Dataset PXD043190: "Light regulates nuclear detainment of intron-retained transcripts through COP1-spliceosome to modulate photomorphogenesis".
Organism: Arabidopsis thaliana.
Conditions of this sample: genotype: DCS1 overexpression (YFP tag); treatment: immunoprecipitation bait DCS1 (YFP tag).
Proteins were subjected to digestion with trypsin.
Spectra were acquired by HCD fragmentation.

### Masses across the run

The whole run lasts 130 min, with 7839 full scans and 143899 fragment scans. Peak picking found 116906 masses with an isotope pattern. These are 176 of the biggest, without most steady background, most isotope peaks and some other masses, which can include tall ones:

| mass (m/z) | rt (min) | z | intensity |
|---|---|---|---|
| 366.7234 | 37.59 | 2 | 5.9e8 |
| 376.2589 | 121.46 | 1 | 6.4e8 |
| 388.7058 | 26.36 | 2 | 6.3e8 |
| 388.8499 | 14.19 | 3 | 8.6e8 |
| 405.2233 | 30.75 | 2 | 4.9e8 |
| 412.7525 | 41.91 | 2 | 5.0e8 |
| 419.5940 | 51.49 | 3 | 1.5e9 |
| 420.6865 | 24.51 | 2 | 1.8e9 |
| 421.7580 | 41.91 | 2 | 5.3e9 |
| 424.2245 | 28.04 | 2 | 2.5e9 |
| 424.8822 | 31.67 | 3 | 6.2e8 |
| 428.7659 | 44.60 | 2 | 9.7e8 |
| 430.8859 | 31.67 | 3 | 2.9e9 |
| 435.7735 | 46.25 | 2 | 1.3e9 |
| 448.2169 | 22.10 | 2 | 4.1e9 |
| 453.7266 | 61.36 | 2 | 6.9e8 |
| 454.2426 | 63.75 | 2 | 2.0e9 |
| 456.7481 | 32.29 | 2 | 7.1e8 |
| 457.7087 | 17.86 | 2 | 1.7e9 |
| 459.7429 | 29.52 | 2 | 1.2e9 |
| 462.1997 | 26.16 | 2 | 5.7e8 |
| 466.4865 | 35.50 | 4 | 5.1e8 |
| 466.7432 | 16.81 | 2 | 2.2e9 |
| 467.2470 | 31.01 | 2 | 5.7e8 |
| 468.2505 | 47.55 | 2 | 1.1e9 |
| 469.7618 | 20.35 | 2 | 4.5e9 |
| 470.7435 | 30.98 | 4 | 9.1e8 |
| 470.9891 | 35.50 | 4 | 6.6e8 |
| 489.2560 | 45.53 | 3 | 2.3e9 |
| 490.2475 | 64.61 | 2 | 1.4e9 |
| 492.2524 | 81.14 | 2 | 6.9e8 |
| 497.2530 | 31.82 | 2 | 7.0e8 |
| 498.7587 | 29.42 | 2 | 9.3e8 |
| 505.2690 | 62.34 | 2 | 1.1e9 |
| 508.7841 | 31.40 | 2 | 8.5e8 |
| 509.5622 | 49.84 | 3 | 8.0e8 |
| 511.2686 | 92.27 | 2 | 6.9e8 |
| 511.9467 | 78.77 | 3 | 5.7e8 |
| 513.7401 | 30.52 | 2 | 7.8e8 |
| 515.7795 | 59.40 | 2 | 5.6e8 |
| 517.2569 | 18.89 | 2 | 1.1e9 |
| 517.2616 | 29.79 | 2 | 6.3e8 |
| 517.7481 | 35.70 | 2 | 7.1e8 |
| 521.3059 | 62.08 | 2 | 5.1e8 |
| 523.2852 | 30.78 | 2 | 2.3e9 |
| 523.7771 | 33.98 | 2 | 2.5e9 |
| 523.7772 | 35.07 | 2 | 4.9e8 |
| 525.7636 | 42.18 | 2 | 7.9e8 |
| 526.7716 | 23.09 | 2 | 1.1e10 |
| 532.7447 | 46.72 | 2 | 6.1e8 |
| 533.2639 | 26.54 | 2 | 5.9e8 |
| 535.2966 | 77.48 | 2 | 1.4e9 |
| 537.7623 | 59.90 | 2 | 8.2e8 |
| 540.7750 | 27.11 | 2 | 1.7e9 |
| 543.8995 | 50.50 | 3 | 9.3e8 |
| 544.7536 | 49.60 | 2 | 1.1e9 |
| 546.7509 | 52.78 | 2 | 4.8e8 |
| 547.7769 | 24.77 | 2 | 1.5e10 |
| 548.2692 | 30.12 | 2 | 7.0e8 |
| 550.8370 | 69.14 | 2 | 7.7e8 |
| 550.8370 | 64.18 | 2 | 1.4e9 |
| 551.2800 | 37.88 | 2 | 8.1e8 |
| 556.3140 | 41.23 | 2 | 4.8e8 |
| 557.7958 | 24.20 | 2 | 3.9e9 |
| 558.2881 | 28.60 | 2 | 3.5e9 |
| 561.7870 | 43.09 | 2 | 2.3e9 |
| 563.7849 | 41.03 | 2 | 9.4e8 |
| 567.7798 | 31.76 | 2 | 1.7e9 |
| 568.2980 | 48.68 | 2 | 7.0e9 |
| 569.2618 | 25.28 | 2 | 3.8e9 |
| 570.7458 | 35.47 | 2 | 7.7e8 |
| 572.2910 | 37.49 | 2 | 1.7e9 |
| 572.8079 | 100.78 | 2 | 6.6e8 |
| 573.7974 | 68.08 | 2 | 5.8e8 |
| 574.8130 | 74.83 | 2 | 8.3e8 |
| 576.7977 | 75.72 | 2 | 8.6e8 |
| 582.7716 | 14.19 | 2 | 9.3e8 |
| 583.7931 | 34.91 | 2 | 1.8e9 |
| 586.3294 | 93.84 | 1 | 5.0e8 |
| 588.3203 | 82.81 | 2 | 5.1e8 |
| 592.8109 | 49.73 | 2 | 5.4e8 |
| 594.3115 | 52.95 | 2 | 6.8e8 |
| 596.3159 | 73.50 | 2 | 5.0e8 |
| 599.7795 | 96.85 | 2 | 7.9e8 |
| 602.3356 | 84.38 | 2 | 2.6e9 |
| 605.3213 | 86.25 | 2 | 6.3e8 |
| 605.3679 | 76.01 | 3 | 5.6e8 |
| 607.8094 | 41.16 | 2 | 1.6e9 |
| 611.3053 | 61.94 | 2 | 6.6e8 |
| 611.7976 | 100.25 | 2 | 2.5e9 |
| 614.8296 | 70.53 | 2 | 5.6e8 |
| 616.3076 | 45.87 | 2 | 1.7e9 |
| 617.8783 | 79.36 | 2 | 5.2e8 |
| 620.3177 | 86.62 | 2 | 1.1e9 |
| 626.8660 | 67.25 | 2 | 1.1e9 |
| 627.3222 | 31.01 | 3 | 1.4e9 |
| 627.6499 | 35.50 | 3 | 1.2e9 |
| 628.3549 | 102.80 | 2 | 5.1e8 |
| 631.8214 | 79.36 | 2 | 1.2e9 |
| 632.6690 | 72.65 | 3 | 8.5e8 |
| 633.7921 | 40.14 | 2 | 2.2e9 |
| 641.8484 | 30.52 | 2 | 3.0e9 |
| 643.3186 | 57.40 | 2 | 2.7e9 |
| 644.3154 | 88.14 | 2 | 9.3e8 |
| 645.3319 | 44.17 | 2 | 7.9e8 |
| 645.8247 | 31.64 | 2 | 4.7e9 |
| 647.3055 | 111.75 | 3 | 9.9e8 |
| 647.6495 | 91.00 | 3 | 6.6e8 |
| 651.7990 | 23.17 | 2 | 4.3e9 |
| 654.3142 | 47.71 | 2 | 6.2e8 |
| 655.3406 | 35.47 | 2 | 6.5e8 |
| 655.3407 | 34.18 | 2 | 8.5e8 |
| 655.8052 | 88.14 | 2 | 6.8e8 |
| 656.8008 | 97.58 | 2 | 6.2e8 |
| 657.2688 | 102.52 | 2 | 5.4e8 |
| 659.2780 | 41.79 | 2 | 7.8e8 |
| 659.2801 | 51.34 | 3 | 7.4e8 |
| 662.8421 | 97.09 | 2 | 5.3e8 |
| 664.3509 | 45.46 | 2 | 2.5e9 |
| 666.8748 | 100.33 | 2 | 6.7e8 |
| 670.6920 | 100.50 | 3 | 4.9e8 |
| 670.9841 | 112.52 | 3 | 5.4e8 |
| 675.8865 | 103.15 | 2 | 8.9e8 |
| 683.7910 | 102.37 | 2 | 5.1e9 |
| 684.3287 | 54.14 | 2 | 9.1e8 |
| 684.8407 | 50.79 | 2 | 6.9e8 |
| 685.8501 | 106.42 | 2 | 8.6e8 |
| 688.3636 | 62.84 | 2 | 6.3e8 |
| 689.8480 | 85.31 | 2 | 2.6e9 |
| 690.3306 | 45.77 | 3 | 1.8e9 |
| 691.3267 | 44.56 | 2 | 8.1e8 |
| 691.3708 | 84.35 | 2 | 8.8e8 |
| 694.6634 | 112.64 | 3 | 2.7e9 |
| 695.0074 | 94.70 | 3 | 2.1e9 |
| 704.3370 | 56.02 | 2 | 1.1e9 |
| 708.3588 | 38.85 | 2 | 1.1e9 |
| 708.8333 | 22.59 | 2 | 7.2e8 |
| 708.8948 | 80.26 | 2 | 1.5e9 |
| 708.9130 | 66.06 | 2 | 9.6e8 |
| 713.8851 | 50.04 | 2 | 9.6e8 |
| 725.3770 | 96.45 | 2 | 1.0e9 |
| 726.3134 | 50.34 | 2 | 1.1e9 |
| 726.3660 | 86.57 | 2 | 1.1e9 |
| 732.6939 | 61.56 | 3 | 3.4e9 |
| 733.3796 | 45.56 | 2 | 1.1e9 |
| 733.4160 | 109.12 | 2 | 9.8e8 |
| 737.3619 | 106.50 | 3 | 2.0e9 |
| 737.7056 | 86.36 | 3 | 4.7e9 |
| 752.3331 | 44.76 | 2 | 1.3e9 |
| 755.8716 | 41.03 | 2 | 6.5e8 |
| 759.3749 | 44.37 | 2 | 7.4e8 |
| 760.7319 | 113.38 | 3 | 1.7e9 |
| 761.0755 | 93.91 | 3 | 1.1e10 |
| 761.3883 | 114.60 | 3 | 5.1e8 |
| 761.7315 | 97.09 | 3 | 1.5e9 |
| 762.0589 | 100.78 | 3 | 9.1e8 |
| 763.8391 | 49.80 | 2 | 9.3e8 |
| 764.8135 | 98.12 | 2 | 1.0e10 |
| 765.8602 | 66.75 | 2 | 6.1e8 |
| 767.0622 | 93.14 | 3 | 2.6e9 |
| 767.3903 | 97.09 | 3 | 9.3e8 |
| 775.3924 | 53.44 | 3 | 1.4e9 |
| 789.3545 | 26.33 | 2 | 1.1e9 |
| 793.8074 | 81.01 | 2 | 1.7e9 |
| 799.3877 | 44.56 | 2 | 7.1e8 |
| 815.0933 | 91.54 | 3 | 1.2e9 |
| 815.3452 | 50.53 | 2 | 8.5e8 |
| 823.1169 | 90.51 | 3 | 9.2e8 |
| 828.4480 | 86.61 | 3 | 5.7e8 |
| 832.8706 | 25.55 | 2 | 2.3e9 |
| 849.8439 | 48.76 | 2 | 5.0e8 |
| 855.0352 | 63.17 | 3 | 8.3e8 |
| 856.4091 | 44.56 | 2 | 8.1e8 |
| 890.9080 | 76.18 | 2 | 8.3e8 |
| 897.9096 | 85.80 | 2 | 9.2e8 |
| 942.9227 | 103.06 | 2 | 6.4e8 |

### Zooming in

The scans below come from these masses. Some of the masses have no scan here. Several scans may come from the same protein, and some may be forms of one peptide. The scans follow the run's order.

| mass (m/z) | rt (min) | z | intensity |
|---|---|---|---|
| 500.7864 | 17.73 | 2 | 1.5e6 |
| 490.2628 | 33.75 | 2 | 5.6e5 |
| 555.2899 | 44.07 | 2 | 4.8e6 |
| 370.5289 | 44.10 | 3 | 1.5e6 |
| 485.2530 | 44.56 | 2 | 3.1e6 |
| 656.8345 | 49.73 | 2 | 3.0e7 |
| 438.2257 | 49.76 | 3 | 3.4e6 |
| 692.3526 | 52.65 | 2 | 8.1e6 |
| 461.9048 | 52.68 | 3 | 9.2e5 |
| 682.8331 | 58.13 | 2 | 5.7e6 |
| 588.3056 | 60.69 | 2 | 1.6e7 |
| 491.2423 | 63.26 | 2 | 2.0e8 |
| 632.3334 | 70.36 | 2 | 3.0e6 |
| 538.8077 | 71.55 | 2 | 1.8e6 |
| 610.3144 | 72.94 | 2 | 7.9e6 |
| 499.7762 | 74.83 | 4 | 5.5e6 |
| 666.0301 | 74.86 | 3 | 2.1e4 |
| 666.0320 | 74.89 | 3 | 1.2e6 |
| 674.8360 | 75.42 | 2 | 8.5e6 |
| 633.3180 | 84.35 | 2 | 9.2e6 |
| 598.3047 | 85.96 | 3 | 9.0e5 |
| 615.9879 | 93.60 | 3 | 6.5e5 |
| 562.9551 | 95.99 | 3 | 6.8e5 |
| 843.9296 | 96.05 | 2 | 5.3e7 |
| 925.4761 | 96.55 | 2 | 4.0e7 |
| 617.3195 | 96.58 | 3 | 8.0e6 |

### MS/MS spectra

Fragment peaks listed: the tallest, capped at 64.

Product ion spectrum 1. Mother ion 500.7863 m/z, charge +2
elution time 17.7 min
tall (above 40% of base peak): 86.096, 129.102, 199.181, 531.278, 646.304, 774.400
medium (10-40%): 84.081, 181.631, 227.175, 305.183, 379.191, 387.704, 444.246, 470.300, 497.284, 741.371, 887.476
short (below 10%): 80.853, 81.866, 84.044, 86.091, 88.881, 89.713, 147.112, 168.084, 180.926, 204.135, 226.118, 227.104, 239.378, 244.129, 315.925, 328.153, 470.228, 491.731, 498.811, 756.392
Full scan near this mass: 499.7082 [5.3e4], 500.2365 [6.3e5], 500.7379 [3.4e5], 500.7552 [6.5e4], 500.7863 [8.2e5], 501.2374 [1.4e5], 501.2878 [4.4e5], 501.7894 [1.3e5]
Identified fragments: 147.112 -> y(1) +K, 204.135 -> y(2) +G, 305.183 -> y(3) +T, 531.278 -> y(5) +PE, 646.304 -> y(6) +D, 774.400 -> y(7) +K, 387.704 -> y(7) 2+, 887.476 -> y(8) +I, 444.246 -> y(8) 2+, 227.175 -> b(2) +LI, 470.300 -> b(4) +KD, 129.102 -> y(1)-H2O, 756.392 -> y(7)-H2O, 379.191 -> y(7)-NH3 2+, 199.181 -> a(2), 227.104 -> int PE, 244.129 -> int KD, 328.153 -> int PET, 470.228 -> int KDPE, 84.044 -> imm(E-H2O), 84.081 -> imm(K-NH3), 86.096 -> imm(L/I)
First choice: LIKDPETGK, probability 99%
From: Large ribosomal subunit protein uL6z/uL6y (RPL9B, P49209)

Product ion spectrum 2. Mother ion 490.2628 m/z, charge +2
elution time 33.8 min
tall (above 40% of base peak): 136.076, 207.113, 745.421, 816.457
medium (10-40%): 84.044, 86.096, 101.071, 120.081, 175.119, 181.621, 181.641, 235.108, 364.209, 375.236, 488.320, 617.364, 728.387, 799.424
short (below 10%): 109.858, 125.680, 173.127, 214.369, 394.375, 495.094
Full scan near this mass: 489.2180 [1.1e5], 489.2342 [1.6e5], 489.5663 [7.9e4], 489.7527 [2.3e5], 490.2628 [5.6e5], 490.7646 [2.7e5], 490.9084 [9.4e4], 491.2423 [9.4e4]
Identified fragments: 175.119 -> y(1) +R, 375.236 -> y(3) +TV, 488.320 -> y(4) +L, 617.364 -> y(5) +E, 745.421 -> y(6) +Q, 816.457 -> y(7) +A, 235.108 -> b(2) +YA, 728.387 -> y(6)-NH3, 364.209 -> y(6)-H2O 2+, 799.424 -> y(7)-NH3, 207.113 -> a(2), 84.044 -> imm(E-H2O), 86.096 -> imm(L/I), 101.071 -> imm(Q), 136.076 -> imm(Y)
First choice: YAQELTVR, probability 99%
From: Small ribosomal subunit protein mL103 (rPPR7) (At4g36680, Q9M065)

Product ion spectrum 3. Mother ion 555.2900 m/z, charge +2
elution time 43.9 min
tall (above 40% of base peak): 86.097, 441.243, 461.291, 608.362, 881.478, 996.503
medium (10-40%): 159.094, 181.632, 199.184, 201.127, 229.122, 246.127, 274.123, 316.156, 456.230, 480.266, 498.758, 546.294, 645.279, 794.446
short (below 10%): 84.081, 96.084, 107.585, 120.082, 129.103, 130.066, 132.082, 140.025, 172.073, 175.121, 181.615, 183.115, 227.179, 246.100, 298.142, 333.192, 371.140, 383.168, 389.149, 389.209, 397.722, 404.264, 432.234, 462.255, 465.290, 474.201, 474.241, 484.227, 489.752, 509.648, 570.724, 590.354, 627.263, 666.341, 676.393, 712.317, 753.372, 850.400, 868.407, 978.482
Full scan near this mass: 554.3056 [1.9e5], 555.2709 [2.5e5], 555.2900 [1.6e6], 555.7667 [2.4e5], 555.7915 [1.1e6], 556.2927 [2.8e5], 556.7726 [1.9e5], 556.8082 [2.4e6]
Identified fragments: 404.264 -> y(3) +TRK, 461.291 -> y(4) +G, 608.362 -> y(5) +F, 794.446 -> y(6) +W, 397.722 -> y(6) 2+, 881.478 -> y(7) +S, 441.243 -> y(7) 2+, 996.503 -> y(8) +D, 498.758 -> y(8) 2+, 229.122 -> b(2) +ID, 316.156 -> b(3) +S, 129.103 -> y(1)-H2O, 590.354 -> y(5)-H2O, 389.209 -> y(6)-NH3 2+, 432.234 -> y(7)-H2O 2+, 489.752 -> y(8)-H2O 2+, 298.142 -> b(3)-H2O, 484.227 -> b(4)-H2O, 201.127 -> a(2), 546.294 -> precursor-H2O 2+, 246.127 -> int SW-CO, 274.123 -> int SW, 371.140 -> int DSW-H2O, 389.149 -> int DSW, 462.255 -> int FGTR, 84.081 -> imm(K-NH3), 86.097 -> imm(L/I), 120.082 -> imm(F), 159.094 -> imm(W)
First choice: IDSWFGTRK, probability 99%
From: Large ribosomal subunit protein uL6z/uL6y (RPL9B, P49209)

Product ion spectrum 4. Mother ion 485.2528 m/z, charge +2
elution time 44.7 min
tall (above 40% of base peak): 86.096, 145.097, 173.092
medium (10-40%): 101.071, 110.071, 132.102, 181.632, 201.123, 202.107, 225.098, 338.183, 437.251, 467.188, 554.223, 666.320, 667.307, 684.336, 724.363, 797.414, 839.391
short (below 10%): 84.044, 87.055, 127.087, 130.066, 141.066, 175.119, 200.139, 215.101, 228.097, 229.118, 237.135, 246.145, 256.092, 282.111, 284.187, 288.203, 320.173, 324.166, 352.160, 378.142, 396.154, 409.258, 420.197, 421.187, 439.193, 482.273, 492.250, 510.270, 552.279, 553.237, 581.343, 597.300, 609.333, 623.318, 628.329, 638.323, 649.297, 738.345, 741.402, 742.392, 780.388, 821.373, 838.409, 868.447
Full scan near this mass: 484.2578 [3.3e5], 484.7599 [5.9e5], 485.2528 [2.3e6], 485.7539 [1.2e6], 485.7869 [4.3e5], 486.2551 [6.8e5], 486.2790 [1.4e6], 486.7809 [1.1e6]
Identified fragments: 132.102 -> y(1) +L, 246.145 -> y(2) +N, 597.300 -> y(5) +HVD, 684.336 -> y(6) +S, 797.414 -> y(7) +L, 868.447 -> y(8) +A, 173.092 -> b(2) +TA, 510.270 -> b(5) +LSH, 609.333 -> b(6) +V, 724.363 -> b(7) +D, 838.409 -> b(8) +N, 229.118 -> y(2)-NH3, 666.320 -> y(6)-H2O, 667.307 -> y(6)-NH3, 780.388 -> y(7)-NH3, 492.250 -> b(5)-H2O, 821.373 -> b(8)-NH3, 145.097 -> a(2), 482.273 -> a(5), 581.343 -> a(6), 201.123 -> int LS, 215.101 -> int VD, 225.098 -> int SH, 237.135 -> int HV, 320.173 -> int LSH-H2O, 324.166 -> int SHV, 338.183 -> int LSH, 352.160 -> int HVD, 437.251 -> int LSHV, 439.193 -> int SHVD, 86.096 -> imm(L/I), 87.055 -> imm(N), 110.071 -> imm(H)
First choice: TALSHVDNL, probability 99%
From: Large ribosomal subunit protein uL6z/uL6y (RPL9B, P49209) (or a close relative)

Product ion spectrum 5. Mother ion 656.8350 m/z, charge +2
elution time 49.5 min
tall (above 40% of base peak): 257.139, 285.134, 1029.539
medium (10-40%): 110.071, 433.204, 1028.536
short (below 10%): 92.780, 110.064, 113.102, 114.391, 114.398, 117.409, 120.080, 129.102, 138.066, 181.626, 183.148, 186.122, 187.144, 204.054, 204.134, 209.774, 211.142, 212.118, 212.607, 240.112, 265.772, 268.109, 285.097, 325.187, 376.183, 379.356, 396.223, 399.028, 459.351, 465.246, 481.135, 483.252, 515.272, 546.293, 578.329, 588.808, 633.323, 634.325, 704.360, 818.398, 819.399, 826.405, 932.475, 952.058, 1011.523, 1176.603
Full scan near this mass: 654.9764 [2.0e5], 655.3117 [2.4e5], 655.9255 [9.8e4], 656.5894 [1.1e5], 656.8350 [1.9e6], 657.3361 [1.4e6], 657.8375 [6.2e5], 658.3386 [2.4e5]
Identified fragments: 204.134 -> y(2) +GK, 376.183 -> y(4) +GD, 433.204 -> y(5) +G, 546.293 -> y(6) +I, 633.323 -> y(7) +S, 704.360 -> y(8) +A, 818.398 -> y(9) +N, 1028.536 -> y(11) +PI, 285.134 -> b(2) +HF, 129.102 -> y(1)-H2O, 186.122 -> y(2)-H2O, 1011.523 -> y(11)-NH3, 257.139 -> a(2), 183.148 -> int PI-CO, 211.142 -> int PI, 325.187 -> int PIN, 396.223 -> int PINA, 110.071 -> imm(H), 120.080 -> imm(F)
First choice: HFPINASIGGDGK, probability 99%
From: Large ribosomal subunit protein uL6z/uL6y (RPL9B, P49209)

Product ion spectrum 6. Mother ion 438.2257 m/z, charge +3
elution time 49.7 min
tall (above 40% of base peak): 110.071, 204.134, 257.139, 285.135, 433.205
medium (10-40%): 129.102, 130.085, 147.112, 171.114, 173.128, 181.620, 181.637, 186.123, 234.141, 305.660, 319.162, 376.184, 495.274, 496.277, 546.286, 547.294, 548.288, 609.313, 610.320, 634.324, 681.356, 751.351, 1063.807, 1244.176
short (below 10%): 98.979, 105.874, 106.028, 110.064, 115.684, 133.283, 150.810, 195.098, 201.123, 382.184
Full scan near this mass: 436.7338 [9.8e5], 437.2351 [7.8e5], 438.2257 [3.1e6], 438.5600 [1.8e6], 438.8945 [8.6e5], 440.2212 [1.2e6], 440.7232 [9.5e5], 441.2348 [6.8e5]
Same neutral mass as scan 5, in a different charge state and at about the same time. Shared peaks include that scan's b(2), y(2), y(4), y(5) and y(6).
Identified fragments: 147.112 -> y(1) +K, 204.134 -> y(2) +G, 319.162 -> y(3) +D, 376.184 -> y(4) +G, 433.205 -> y(5) +G, 546.286 -> y(6) +I, 285.135 -> b(2) +HF, 382.184 -> b(3) +P, 495.274 -> b(4) +I, 609.313 -> b(5) +N, 129.102 -> y(1)-H2O, 130.085 -> y(1)-NH3, 186.123 -> y(2)-H2O, 257.139 -> a(2), 171.114 -> int IG, 173.128 -> int SI-CO, 201.123 -> int SI, 110.071 -> imm(H)
First choice: HFPINASIGGDGK, probability 99%
From: Large ribosomal subunit protein uL6z/uL6y (RPL9B, P49209)

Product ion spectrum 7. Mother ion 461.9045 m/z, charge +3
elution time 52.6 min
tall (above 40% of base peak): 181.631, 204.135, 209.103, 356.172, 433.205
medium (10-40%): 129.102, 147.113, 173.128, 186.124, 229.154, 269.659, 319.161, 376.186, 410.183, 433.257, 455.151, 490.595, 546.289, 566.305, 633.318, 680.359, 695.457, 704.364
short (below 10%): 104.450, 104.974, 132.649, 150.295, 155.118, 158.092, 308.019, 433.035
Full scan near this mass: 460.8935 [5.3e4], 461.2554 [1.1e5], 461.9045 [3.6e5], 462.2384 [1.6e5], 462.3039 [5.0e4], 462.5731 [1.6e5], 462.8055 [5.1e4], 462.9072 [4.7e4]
Against scan 5, this peptide measures about 71.04 Da heavier. The peaks in common include scan 5's y(2), y(4), y(5), y(6), y(7) and y(8). Shifted by that mass: scan 5's b(2) to 356.172 (b(3) here).
Identified fragments: 147.113 -> y(1) +K, 204.135 -> y(2) +G, 319.161 -> y(3) +D, 376.186 -> y(4) +G, 433.205 -> y(5) +G, 546.289 -> y(6) +I, 633.318 -> y(7) +S, 704.364 -> y(8) +A, 209.103 -> b(2) +AH, 356.172 -> b(3) +F, 566.305 -> b(5) +PI, 680.359 -> b(6) +N, 129.102 -> y(1)-H2O, 186.124 -> y(2)-H2O
First choice: AHFPINASIGGDGK, probability 99%
From: Large ribosomal subunit protein uL6z/uL6y (RPL9B, P49209)

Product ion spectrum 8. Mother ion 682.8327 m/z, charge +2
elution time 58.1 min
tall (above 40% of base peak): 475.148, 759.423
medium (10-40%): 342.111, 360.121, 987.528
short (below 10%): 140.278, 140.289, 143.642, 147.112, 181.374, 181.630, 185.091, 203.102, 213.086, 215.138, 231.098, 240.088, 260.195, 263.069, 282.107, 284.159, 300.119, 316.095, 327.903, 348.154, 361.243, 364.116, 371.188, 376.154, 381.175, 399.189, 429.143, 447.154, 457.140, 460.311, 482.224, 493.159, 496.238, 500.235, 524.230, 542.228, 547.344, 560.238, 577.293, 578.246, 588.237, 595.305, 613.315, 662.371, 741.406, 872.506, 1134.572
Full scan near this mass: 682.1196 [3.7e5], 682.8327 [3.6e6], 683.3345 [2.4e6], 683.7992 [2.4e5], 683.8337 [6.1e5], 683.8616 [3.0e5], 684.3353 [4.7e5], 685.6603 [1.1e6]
Identified fragments: 147.112 -> y(1) +K, 260.195 -> y(2) +I, 361.243 -> y(3) +T, 460.311 -> y(4) +V, 547.344 -> y(5) +S, 662.371 -> y(6) +D, 759.423 -> y(7) +P, 872.506 -> y(8) +I, 987.528 -> y(9) +D, 1134.572 -> y(10) +M[Oxidation], 231.098 -> b(2) +ET, 493.159 -> b(4) +M[Oxidation]D, 741.406 -> y(7)-H2O, 213.086 -> b(2)-H2O, 360.121 -> b(3)-H2O, 475.148 -> b(4)-H2O, 588.237 -> b(5)-H2O, 203.102 -> a(2), 215.138 -> int TI, 263.069 -> int M[Oxidation]D, 282.107 -> int PDS-H2O, 300.119 -> int PDS, 364.116 -> int TM[Oxidation]D, 376.154 -> int M[Oxidation]DI, 399.189 -> int PDSV, 500.235 -> int PDSVT, 613.315 -> int PDSVTI
First choice: ETM[Oxidation]DIPDSVTIK, probability 99%
From: Large ribosomal subunit protein uL6z/uL6y (RPL9B, P49209)

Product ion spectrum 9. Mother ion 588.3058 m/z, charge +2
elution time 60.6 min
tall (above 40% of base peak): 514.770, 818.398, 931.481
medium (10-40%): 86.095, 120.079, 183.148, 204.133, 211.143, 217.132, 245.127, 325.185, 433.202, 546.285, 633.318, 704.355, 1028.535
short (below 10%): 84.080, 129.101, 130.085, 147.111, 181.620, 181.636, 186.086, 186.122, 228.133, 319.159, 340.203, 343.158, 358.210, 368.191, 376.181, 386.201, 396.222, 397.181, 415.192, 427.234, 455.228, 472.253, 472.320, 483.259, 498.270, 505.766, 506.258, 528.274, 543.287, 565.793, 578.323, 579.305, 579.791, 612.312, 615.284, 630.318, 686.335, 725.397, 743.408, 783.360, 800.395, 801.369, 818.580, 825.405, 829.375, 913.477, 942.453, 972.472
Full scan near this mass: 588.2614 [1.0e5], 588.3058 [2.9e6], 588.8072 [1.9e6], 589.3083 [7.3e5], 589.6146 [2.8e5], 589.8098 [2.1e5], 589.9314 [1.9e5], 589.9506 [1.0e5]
Compared with scan 6, this peptide measures about 137.06 Da lighter. The peaks in common include scan 6's y(1), y(2), y(3), y(4), y(5) and y(6). Moved by the same mass: that scan's b(3) to 245.127 (b(2) here), b(4) to 358.210 (b(3) here), b(5) to 472.253 (b(4) here).
Identified fragments: 147.111 -> y(1) +K, 204.133 -> y(2) +G, 319.159 -> y(3) +D, 376.181 -> y(4) +G, 433.202 -> y(5) +G, 546.285 -> y(6) +I, 633.318 -> y(7) +S, 704.355 -> y(8) +A, 818.398 -> y(9) +N, 931.481 -> y(10) +I, 1028.535 -> y(11) +P, 514.770 -> y(11) 2+, 245.127 -> b(2) +FP, 358.210 -> b(3) +I, 472.253 -> b(4) +N, 543.287 -> b(5) +A, 630.318 -> b(6) +S, 743.408 -> b(7) +I, 972.472 -> b(10) +GGD, 129.101 -> y(1)-H2O, 130.085 -> y(1)-NH3, 186.122 -> y(2)-H2O, 415.192 -> y(5)-H2O, 528.274 -> y(6)-H2O, 686.335 -> y(8)-H2O, 800.395 -> y(9)-H2O, 801.369 -> y(9)-NH3, 913.477 -> y(10)-H2O, 505.766 -> y(11)-H2O 2+, 506.258 -> y(11)-NH3 2+, 340.203 -> b(3)-H2O, 455.228 -> b(4)-NH3, 612.312 -> b(6)-H2O, 725.397 -> b(7)-H2O, 217.132 -> a(2), 579.305 -> precursor-H2O 2+, 579.791 -> precursor-NH3 2+, 183.148 -> int PI-CO, 186.086 -> int NA, 211.143 -> int PI, 228.133 -> int IN, 325.185 -> int PIN, 343.158 -> int IGGD, 386.201 -> int INAS, 396.222 -> int PINA, 84.080 -> imm(K-NH3), 86.095 -> imm(L/I), 120.079 -> imm(F)
First choice: FPINASIGGDGK, probability 99%
From: Large ribosomal subunit protein uL6z/uL6y (RPL9B, P49209)

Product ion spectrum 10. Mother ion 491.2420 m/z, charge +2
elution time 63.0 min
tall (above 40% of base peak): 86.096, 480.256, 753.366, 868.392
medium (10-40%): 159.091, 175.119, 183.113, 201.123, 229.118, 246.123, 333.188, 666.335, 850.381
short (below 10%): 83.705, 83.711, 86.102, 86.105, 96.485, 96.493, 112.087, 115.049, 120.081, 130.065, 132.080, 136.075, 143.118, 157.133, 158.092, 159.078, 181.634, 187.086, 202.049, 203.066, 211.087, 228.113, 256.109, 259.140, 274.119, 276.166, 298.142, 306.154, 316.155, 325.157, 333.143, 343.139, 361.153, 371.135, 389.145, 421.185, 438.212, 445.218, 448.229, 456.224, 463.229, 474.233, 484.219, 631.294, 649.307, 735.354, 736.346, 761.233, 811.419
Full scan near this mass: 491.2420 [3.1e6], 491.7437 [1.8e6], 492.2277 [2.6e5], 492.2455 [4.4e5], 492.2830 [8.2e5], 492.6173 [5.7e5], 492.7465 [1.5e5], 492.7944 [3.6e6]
Compared with scan 3, the neutral mass is about 128.10 Da lighter. Shared peaks include that scan's b(2). Moved by the same mass: that scan's y(3) to 276.166 (y(2) here), y(4) to 333.188 (y(3) here), y(5) to 480.256 (y(4) here), y(6) to 666.335 (y(5) here), y(7) to 753.366 (y(6) here).
Identified fragments: 175.119 -> y(1) +R, 276.166 -> y(2) +T, 333.188 -> y(3) +G, 480.256 -> y(4) +F, 666.335 -> y(5) +W, 753.366 -> y(6) +S, 868.392 -> y(7) +D, 229.118 -> b(2) +ID, 158.092 -> y(1)-NH3, 259.140 -> y(2)-NH3, 463.229 -> y(4)-NH3, 325.157 -> y(5)-NH3 2+, 735.354 -> y(6)-H2O, 736.346 -> y(6)-NH3, 850.381 -> y(7)-H2O, 298.142 -> b(3)-H2O, 484.219 -> b(4)-H2O, 201.123 -> a(2), 159.078 -> int GT, 203.066 -> int DS, 246.123 -> int SW-CO, 256.109 -> int SW-H2O, 274.119 -> int SW, 371.135 -> int DSW-H2O, 389.145 -> int DSW, 421.185 -> int SWF, 86.096 -> imm(L/I), 112.087 -> imm(R-NH3), 120.081 -> imm(F), 159.091 -> imm(W)
First choice: IDSWFGTR, probability 99%
From: Large ribosomal subunit protein uL6z/uL6y (RPL9B, P49209)

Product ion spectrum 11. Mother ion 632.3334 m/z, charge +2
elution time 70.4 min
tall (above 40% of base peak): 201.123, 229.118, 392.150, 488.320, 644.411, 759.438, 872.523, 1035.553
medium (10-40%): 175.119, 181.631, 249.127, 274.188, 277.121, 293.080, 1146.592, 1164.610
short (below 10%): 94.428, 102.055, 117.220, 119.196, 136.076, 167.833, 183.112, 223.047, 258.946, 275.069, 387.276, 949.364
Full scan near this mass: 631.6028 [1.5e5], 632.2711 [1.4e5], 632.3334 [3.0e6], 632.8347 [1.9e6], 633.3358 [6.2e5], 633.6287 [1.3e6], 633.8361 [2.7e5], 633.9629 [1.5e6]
Identified fragments: 175.119 -> y(1) +R, 274.188 -> y(2) +V, 387.276 -> y(3) +I, 488.320 -> y(4) +T, 644.411 -> y(6) +GV, 759.438 -> y(7) +D, 872.523 -> y(8) +L, 1035.553 -> y(9) +M[Dioxidation], 229.118 -> b(2) +VE, 392.150 -> b(3) +M[Dioxidation], 1146.592 -> y(10)-H2O, 201.123 -> a(2), 249.127 -> int M[Dioxidation]L-CO, 275.069 -> int EM[Dioxidation]-H2O, 277.121 -> int M[Dioxidation]L, 293.080 -> int EM[Dioxidation], 102.055 -> imm(E)
First choice: VEM[Dioxidation]LDGVTIVR, probability 90%
From: Large ribosomal subunit protein uL6z/uL6y (RPL9B, P49209)

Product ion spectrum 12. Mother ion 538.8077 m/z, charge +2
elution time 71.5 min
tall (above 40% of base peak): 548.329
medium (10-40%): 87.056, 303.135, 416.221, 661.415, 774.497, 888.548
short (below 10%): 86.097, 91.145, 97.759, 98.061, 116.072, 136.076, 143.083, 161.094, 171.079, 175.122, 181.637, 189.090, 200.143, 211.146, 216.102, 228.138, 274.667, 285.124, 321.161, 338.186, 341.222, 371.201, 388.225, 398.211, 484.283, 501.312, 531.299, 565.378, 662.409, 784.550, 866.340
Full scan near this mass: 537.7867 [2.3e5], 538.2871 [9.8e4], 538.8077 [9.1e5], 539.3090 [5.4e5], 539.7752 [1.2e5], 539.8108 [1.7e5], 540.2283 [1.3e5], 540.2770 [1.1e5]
Identified fragments: 175.122 -> y(1) +R, 338.186 -> y(2) +Y, 548.329 -> y(4) +PI, 274.667 -> y(4) 2+, 661.415 -> y(5) +I, 774.497 -> y(6) +L, 888.548 -> y(7) +N, 189.090 -> b(2) +ST, 303.135 -> b(3) +N, 416.221 -> b(4) +L, 321.161 -> y(2)-NH3, 531.299 -> y(4)-NH3, 171.079 -> b(2)-H2O, 285.124 -> b(3)-H2O, 398.211 -> b(4)-H2O, 161.094 -> a(2), 388.225 -> a(4), 200.143 -> int NL-CO, 211.146 -> int IP, 216.102 -> int TN, 228.138 -> int NL, 341.222 -> int NLI, 86.097 -> imm(L/I), 87.056 -> imm(N), 136.076 -> imm(Y)
First choice: STNLIPIYR, probability 99%
From: Anthranilate synthase alpha subunit 1, chloroplastic (ASA1, P32068)

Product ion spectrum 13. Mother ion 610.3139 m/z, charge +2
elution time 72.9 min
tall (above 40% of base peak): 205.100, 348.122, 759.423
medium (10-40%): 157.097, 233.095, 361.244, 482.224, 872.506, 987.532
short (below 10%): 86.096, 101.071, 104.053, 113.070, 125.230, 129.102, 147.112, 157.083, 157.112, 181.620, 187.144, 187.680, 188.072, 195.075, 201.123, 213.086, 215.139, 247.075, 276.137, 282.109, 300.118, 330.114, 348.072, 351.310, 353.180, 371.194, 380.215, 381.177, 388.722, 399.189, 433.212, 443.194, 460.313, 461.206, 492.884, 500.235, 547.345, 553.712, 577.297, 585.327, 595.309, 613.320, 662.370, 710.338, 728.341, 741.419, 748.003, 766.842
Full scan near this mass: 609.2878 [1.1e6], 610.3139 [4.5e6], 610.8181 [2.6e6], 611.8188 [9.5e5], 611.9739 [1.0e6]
Against scan 8, this peptide measures about 145.04 Da lighter. Shared peaks include scan 8's y(1), y(3), y(4), y(5), y(6), y(7), y(8) and y(9). Moved by the same mass: that scan's b(4) to 348.122 (b(3) here).
Identified fragments: 147.112 -> y(1) +K, 361.244 -> y(3) +TI, 460.313 -> y(4) +V, 547.345 -> y(5) +S, 662.370 -> y(6) +D, 759.423 -> y(7) +P, 380.215 -> y(7) 2+, 872.506 -> y(8) +I, 987.532 -> y(9) +D, 233.095 -> b(2) +TM, 348.122 -> b(3) +D, 461.206 -> b(4) +I, 129.102 -> y(1)-H2O, 741.419 -> y(7)-H2O, 330.114 -> b(3)-H2O, 443.194 -> b(4)-H2O, 205.100 -> a(2), 433.212 -> a(4), 187.144 -> int TI-CO, 201.123 -> int VT, 213.086 -> int PD, 215.139 -> int TI, 247.075 -> int MD, 282.109 -> int PDS-H2O, 300.118 -> int PDS, 399.189 -> int PDSV, 500.235 -> int PDSVT, 613.320 -> int PDSVTI, 86.096 -> imm(L/I), 104.053 -> imm(M)
First choice: TMDIPDSVTIK, probability 99%
From: Large ribosomal subunit protein uL6z/uL6y (RPL9B, P49209)

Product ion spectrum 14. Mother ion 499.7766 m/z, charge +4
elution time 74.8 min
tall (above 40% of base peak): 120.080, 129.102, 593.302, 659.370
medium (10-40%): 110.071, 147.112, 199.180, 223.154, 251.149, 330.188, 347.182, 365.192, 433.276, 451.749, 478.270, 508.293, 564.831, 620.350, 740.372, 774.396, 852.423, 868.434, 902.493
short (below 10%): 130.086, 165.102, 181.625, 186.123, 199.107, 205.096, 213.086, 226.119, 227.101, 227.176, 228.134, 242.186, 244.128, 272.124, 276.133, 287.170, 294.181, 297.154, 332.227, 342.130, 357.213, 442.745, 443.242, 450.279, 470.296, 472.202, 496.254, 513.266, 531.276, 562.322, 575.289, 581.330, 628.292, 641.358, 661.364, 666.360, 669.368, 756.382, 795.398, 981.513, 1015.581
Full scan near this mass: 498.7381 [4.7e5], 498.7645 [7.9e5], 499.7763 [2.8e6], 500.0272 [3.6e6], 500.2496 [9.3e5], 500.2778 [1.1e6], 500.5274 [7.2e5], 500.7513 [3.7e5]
Identified fragments: 147.112 -> y(1) +K, 332.227 -> y(3) +GK, 433.276 -> y(4) +T, 562.322 -> y(5) +E, 659.370 -> y(6) +P, 330.188 -> y(6) 2+, 774.396 -> y(7) +D, 902.493 -> y(8) +K, 451.749 -> y(8) 2+, 1015.581 -> y(9) +I, 508.293 -> y(9) 2+, 564.831 -> y(10) 2+ +L, 620.350 -> y(16) 3+, 251.149 -> b(2) +HL, 365.192 -> b(3) +N, 478.270 -> b(4) +L, 593.302 -> b(5) +D, 297.154 -> b(5) 2+, 740.372 -> b(6) +F, 868.434 -> b(7) +Q, 981.513 -> b(8) +L, 669.368 -> b(11) 2+ +IKD, 129.102 -> y(1)-H2O, 130.086 -> y(1)-NH3, 641.358 -> y(6)-H2O, 756.382 -> y(7)-H2O, 442.745 -> y(8)-H2O 2+, 443.242 -> y(8)-NH3 2+, 347.182 -> b(3)-H2O, 575.289 -> b(5)-H2O, 223.154 -> a(2), 450.279 -> a(4), 186.123 -> int GK, 199.107 -> int PE-CO, 199.180 -> int LI-CO, 213.086 -> int DP, 227.101 -> int PE, 227.176 -> int LI, 228.134 -> int LN, 242.186 -> int IK, 244.128 -> int KD, 276.133 -> int FQ, 287.170 -> int TGK, 342.130 -> int DPE, 357.213 -> int IKD, 470.296 -> int LIKD, 513.266 -> int PETGK, 110.071 -> imm(H), 120.080 -> imm(F)
First choice: HLNLDFQLIKDPETGKK, probability 99%
From: Large ribosomal subunit protein uL6z/uL6y (RPL9B, P49209)

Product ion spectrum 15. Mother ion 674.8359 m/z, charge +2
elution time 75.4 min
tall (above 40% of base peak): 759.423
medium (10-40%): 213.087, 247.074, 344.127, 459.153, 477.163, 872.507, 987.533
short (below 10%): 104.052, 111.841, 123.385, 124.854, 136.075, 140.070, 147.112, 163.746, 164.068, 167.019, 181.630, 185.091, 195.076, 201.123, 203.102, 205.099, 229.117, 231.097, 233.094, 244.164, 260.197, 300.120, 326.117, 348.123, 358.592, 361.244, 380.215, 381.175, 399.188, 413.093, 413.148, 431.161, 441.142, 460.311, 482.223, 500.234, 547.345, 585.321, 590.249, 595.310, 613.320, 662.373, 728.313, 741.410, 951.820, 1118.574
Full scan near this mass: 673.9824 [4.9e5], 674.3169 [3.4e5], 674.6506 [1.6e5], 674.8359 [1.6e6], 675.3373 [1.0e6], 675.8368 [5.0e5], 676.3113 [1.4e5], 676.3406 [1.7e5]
Relative to scan 8, this peptide measures about 15.99 Da lighter. Recurring here: that scan's y(2), y(3), y(4), y(5), y(6), y(7), y(8) and y(9). Moved by the same mass: that scan's b(4) to 477.163, y(10) to 1118.574.
Identified fragments: 147.112 -> y(1) +K, 260.197 -> y(2) +I, 361.244 -> y(3) +T, 460.311 -> y(4) +V, 547.345 -> y(5) +S, 662.373 -> y(6) +D, 759.423 -> y(7) +P, 380.215 -> y(7) 2+, 872.507 -> y(8) +I, 987.533 -> y(9) +D, 1118.574 -> y(10) +M, 231.097 -> b(2) +ET, 477.163 -> b(4) +MD, 590.249 -> b(5) +I, 741.410 -> y(7)-H2O, 213.087 -> b(2)-H2O, 344.127 -> b(3)-H2O, 459.153 -> b(4)-H2O, 203.102 -> a(2), 201.123 -> int VT, 205.099 -> int TM-CO, 229.117 -> int DI, 233.094 -> int TM, 247.074 -> int MD, 300.120 -> int PDS, 348.123 -> int TMD, 399.188 -> int PDSV, 500.234 -> int PDSVT, 613.320 -> int PDSVTI, 104.052 -> imm(M)
First choice: ETMDIPDSVTIK, probability 99%
From: Large ribosomal subunit protein uL6z/uL6y (RPL9B, P49209)

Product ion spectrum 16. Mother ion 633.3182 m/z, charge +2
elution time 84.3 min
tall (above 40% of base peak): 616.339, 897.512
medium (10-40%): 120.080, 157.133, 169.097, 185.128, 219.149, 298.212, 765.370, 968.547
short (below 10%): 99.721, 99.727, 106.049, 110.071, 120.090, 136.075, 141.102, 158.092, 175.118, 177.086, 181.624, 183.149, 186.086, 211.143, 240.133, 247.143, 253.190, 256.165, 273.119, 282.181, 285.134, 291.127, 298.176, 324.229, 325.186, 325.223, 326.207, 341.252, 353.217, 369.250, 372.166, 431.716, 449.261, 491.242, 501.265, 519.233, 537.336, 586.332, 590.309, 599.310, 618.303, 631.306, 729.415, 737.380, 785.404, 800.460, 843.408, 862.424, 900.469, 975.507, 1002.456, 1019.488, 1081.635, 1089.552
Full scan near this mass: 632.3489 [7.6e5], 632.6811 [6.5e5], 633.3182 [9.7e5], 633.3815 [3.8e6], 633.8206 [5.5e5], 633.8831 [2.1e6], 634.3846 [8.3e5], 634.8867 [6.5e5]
Identified fragments: 106.049 -> y(1) +S, 177.086 -> y(2) +A, 291.127 -> y(3) +N, 501.265 -> y(5) +PI, 785.404 -> y(7) +HF, 1019.488 -> y(9) +YA, 247.143 -> b(2) +FV, 618.303 -> b(5) +YAH, 765.370 -> b(6) +F, 862.424 -> b(7) +P, 431.716 -> b(7) 2+, 975.507 -> b(8) +I, 1089.552 -> b(9) +N, 273.119 -> y(3)-H2O, 631.306 -> y(6)-NH3, 1002.456 -> y(9)-NH3, 219.149 -> a(2), 590.309 -> a(5), 737.380 -> a(6), 325.186 -> int PIN, 372.166 -> int YAH, 519.233 -> int YAHF, 110.071 -> imm(H), 120.080 -> imm(F), 136.075 -> imm(Y)
First choice: FVYAHFPINAS, probability 95%
From: Large ribosomal subunit protein uL6z/uL6y (RPL9B, P49209) (or a close relative)

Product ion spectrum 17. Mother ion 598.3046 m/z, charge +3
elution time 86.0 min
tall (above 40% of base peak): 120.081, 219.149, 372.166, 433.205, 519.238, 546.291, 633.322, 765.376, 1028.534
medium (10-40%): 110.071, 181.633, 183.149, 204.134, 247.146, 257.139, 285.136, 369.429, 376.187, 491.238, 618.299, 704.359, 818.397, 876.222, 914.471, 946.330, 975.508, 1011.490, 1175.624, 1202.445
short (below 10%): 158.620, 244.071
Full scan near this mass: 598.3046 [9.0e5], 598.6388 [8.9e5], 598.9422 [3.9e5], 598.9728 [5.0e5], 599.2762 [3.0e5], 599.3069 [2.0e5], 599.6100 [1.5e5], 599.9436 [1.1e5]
Compared with scan 7, the neutral mass is about 409.20 Da heavier. Recurring here: scan 7's y(2), y(4), y(5), y(6), y(7) and y(8). Shifted by that mass: scan 7's b(2) to 618.299 (b(5) here), b(3) to 765.376 (b(6) here), b(5) to 975.508 (b(8) here).
Identified fragments: 204.134 -> y(2) +GK, 376.187 -> y(4) +GD, 433.205 -> y(5) +G, 546.291 -> y(6) +I, 633.322 -> y(7) +S, 704.359 -> y(8) +A, 818.397 -> y(9) +N, 1028.534 -> y(11) +PI, 1175.624 -> y(12) +F, 247.146 -> b(2) +FV, 618.299 -> b(5) +YAH, 765.376 -> b(6) +F, 975.508 -> b(8) +PI, 914.471 -> y(10)-NH3, 219.149 -> a(2), 257.139 -> int HF-CO, 285.136 -> int HF, 372.166 -> int YAH, 519.238 -> int YAHF, 110.071 -> imm(H), 120.081 -> imm(F)
First choice: FVYAHFPINASIGGDGK, probability 99%
From: Large ribosomal subunit protein uL6z/uL6y (RPL9B, P49209)

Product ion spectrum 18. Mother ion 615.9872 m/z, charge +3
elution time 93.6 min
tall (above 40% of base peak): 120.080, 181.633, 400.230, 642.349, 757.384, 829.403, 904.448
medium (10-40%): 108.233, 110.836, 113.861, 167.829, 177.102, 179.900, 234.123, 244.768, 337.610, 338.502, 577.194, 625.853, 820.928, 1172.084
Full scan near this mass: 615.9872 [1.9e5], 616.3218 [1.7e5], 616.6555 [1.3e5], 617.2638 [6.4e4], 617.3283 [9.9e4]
Identified fragments: 400.230 -> y(3) +PQR, 642.349 -> y(5) +EI, 757.384 -> y(6) +D, 904.448 -> y(7) +F, 234.123 -> a(2), 120.080 -> imm(F)
First choice: NFDKVPQLFDEIPQR, probability 90%
From: Small ribosomal subunit protein mL103 (rPPR7) (At4g36680, Q9M065)

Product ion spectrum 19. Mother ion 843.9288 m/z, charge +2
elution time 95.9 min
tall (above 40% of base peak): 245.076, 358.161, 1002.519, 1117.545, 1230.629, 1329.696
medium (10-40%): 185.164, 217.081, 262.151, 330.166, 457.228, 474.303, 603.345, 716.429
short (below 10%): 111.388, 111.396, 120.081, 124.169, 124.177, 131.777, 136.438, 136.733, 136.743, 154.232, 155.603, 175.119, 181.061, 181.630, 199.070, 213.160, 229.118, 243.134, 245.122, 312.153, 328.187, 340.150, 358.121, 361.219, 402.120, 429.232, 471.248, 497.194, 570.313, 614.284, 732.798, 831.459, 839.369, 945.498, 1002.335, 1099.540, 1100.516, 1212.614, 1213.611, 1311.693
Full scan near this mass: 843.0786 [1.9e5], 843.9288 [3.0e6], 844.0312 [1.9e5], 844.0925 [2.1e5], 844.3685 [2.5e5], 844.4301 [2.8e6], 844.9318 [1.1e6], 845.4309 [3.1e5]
Identified fragments: 175.119 -> y(1) +R, 262.151 -> y(2) +S, 361.219 -> y(3) +V, 474.303 -> y(4) +L, 603.345 -> y(5) +E, 716.429 -> y(6) +I, 831.459 -> y(7) +D, 945.498 -> y(8) +N, 1002.519 -> y(9) +G, 1117.545 -> y(10) +D, 1230.629 -> y(11) +L, 1329.696 -> y(12) +V, 245.076 -> b(2) +DE, 358.161 -> b(3) +I, 457.228 -> b(4) +V, 570.313 -> b(5) +L, 245.122 -> y(2)-NH3, 1099.540 -> y(10)-H2O, 1100.516 -> y(10)-NH3, 1212.614 -> y(11)-H2O, 1213.611 -> y(11)-NH3, 1311.693 -> y(12)-H2O, 340.150 -> b(3)-H2O, 839.369 -> b(8)-NH3, 217.081 -> a(2), 330.166 -> a(3), 429.232 -> a(4), 185.164 -> int IV-CO, 213.160 -> int IV, 229.118 -> int LD, 243.134 -> int EI, 328.187 -> int VLD
First choice: DEIVLDGNDIELVSR, probability 99%
From: Large ribosomal subunit protein uL6z/uL6y (RPL9B, P49209)

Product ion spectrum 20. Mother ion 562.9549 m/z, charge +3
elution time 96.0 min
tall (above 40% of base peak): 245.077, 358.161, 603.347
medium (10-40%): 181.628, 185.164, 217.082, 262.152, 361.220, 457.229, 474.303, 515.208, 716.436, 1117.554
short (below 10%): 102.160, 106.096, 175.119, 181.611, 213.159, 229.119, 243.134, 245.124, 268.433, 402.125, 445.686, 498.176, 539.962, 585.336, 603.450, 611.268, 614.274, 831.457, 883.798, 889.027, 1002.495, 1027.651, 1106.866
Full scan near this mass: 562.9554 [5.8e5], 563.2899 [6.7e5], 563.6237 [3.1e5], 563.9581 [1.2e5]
Same neutral mass as scan 19, in a different charge state and at about the same time. The peaks in common include scan 19's y(1), y(2), y(3), y(4), y(5), y(6), y(7) and y(10).
Identified fragments: 175.119 -> y(1) +R, 262.152 -> y(2) +S, 361.220 -> y(3) +V, 474.303 -> y(4) +L, 603.347 -> y(5) +E, 716.436 -> y(6) +I, 831.457 -> y(7) +D, 1117.554 -> y(10) +DGN, 245.077 -> b(2) +DE, 358.161 -> b(3) +I, 457.229 -> b(4) +V, 245.124 -> y(2)-NH3, 585.336 -> y(5)-H2O, 217.082 -> a(2), 185.164 -> int IV-CO, 213.159 -> int IV, 229.119 -> int LD, 243.134 -> int EI, 402.125 -> int DGND
First choice: DEIVLDGNDIELVSR, probability 99%
From: Large ribosomal subunit protein uL6z/uL6y (RPL9B, P49209)

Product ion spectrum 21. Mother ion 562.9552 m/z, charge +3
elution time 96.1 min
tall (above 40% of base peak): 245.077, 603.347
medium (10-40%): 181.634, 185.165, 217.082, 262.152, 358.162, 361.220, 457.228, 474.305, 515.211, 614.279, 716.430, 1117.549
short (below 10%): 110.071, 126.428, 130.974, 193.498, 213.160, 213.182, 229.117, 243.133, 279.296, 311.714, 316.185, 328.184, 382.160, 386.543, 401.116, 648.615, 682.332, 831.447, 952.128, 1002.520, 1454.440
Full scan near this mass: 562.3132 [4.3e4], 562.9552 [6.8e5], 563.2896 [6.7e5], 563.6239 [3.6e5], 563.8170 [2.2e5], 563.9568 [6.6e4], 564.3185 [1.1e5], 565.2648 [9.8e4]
The same neutral mass as scan 19, at another charge and at about the same time. The peaks in common include that scan's y(2), y(3), y(4), y(5), y(6), y(7), y(9) and y(10).
Identified fragments: 262.152 -> y(2) +SR, 361.220 -> y(3) +V, 474.305 -> y(4) +L, 603.347 -> y(5) +E, 716.430 -> y(6) +I, 831.447 -> y(7) +D, 1002.520 -> y(9) +GN, 1117.549 -> y(10) +D, 245.077 -> b(2) +DE, 358.162 -> b(3) +I, 457.228 -> b(4) +V, 217.082 -> a(2), 185.165 -> int IV-CO, 213.160 -> int IV, 229.117 -> int LD, 243.133 -> int EI, 328.184 -> int VLD
First choice: DEIVLDGNDIELVSR, probability 99%
From: Large ribosomal subunit protein uL6z/uL6y (RPL9B, P49209)

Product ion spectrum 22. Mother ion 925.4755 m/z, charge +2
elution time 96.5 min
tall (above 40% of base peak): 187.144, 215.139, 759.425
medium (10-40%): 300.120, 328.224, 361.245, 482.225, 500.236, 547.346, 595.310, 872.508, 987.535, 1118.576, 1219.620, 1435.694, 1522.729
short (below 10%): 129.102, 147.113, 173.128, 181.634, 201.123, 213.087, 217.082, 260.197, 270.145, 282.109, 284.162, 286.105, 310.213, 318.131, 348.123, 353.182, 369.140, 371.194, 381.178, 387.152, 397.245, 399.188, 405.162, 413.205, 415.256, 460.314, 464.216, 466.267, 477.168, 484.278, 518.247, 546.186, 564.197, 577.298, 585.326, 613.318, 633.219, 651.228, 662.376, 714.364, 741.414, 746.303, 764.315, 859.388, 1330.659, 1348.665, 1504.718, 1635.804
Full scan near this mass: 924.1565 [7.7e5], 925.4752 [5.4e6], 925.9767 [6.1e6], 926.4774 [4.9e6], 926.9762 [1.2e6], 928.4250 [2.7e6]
Compared with scan 15, this peptide measures about 501.28 Da heavier. Recurring here: scan 15's y(3), y(4), y(5), y(6), y(7), y(8), y(9) and y(10).
Identified fragments: 147.113 -> y(1) +K, 260.197 -> y(2) +I, 361.245 -> y(3) +T, 460.314 -> y(4) +V, 547.346 -> y(5) +S, 662.376 -> y(6) +D, 759.425 -> y(7) +P, 872.508 -> y(8) +I, 987.535 -> y(9) +D, 1118.576 -> y(10) +M, 1219.620 -> y(11) +T, 1348.665 -> y(12) +E, 1435.694 -> y(13) +S, 1522.729 -> y(14) +S, 1635.804 -> y(15) +L, 215.139 -> b(2) +TI, 328.224 -> b(3) +L, 415.256 -> b(4) +S, 129.102 -> y(1)-H2O, 741.414 -> y(7)-H2O, 1330.659 -> y(12)-H2O, 1504.718 -> y(14)-H2O, 310.213 -> b(3)-H2O, 397.245 -> b(4)-H2O, 484.278 -> b(5)-H2O, 613.318 -> b(6)-H2O, 714.364 -> b(7)-H2O, 187.144 -> a(2), 173.128 -> int LS-CO, 201.123 -> int LS, 213.087 -> int PD, 217.082 -> int SE, 282.109 -> int PDS-H2O, 300.120 -> int PDS, 318.131 -> int SET, 348.123 -> int TMD, 399.188 -> int PDSV, 405.162 -> int SSET, 413.205 -> int IPDS, 477.168 -> int ETMD, 500.236 -> int PDSVT
First choice: TILSSETMDIPDSVTIK, probability 99%
From: Large ribosomal subunit protein uL6z/uL6y (RPL9B, P49209)

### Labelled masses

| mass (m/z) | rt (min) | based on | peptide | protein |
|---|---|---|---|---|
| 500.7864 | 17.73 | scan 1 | LIKDPETGK | RPL9B |
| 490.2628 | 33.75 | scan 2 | YAQELTVR | At4g36680 |
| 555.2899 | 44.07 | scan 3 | IDSWFGTRK | RPL9B |
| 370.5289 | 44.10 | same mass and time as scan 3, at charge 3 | IDSWFGTRK | RPL9B |
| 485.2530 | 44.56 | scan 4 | TALSHVDNL | RPL9B (or a close relative) |
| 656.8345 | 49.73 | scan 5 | HFPINASIGGDGK | RPL9B |
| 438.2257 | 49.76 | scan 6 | HFPINASIGGDGK | RPL9B |
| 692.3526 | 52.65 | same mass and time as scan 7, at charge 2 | AHFPINASIGGDGK | RPL9B |
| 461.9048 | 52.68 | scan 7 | AHFPINASIGGDGK | RPL9B |
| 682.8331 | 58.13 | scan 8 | ETM[Oxidation]DIPDSVTIK | RPL9B |
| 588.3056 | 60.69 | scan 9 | FPINASIGGDGK | RPL9B |
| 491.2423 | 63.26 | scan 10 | IDSWFGTR | RPL9B |
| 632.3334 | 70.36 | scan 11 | VEM[Dioxidation]LDGVTIVR | RPL9B |
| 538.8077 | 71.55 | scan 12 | STNLIPIYR | ASA1 |
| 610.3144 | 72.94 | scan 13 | TMDIPDSVTIK | RPL9B |
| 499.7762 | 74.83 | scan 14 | HLNLDFQLIKDPETGKK | RPL9B |
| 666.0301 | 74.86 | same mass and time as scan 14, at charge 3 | HLNLDFQLIKDPETGKK | RPL9B |
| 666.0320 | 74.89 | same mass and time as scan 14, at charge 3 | HLNLDFQLIKDPETGKK | RPL9B |
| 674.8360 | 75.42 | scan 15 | ETMDIPDSVTIK | RPL9B |
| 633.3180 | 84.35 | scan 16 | FVYAHFPINAS | RPL9B (or a close relative) |
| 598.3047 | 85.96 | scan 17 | FVYAHFPINASIGGDGK | RPL9B |
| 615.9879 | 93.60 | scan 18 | NFDKVPQLFDEIPQR | At4g36680 |
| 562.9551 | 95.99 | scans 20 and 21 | DEIVLDGNDIELVSR | RPL9B |
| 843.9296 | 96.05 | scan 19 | DEIVLDGNDIELVSR | RPL9B |
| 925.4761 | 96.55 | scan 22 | TILSSETMDIPDSVTIK | RPL9B |
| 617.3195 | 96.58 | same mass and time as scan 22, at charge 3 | TILSSETMDIPDSVTIK | RPL9B |

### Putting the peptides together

- Scans 1, 3, 4, 5, 6, 7, 8, 9, 10, 11, 13, 14, 15, 16, 17, 19, 20, 21 and 22: 15 peptides of Large ribosomal subunit protein uL6z/uL6y (RPL9B, P49209). These scans cover residues 3-19, 40-56, 60-68, 75-83, 97-113, 129-139 and 145-159 of its 194 residues. 2 of the peptides could also come from a close relative.
- Scans 2 and 18: 2 peptides of Small ribosomal subunit protein mL103 (rPPR7) (At4g36680, Q9M065). These scans cover residues 68-75 and 152-166 of its 412 residues.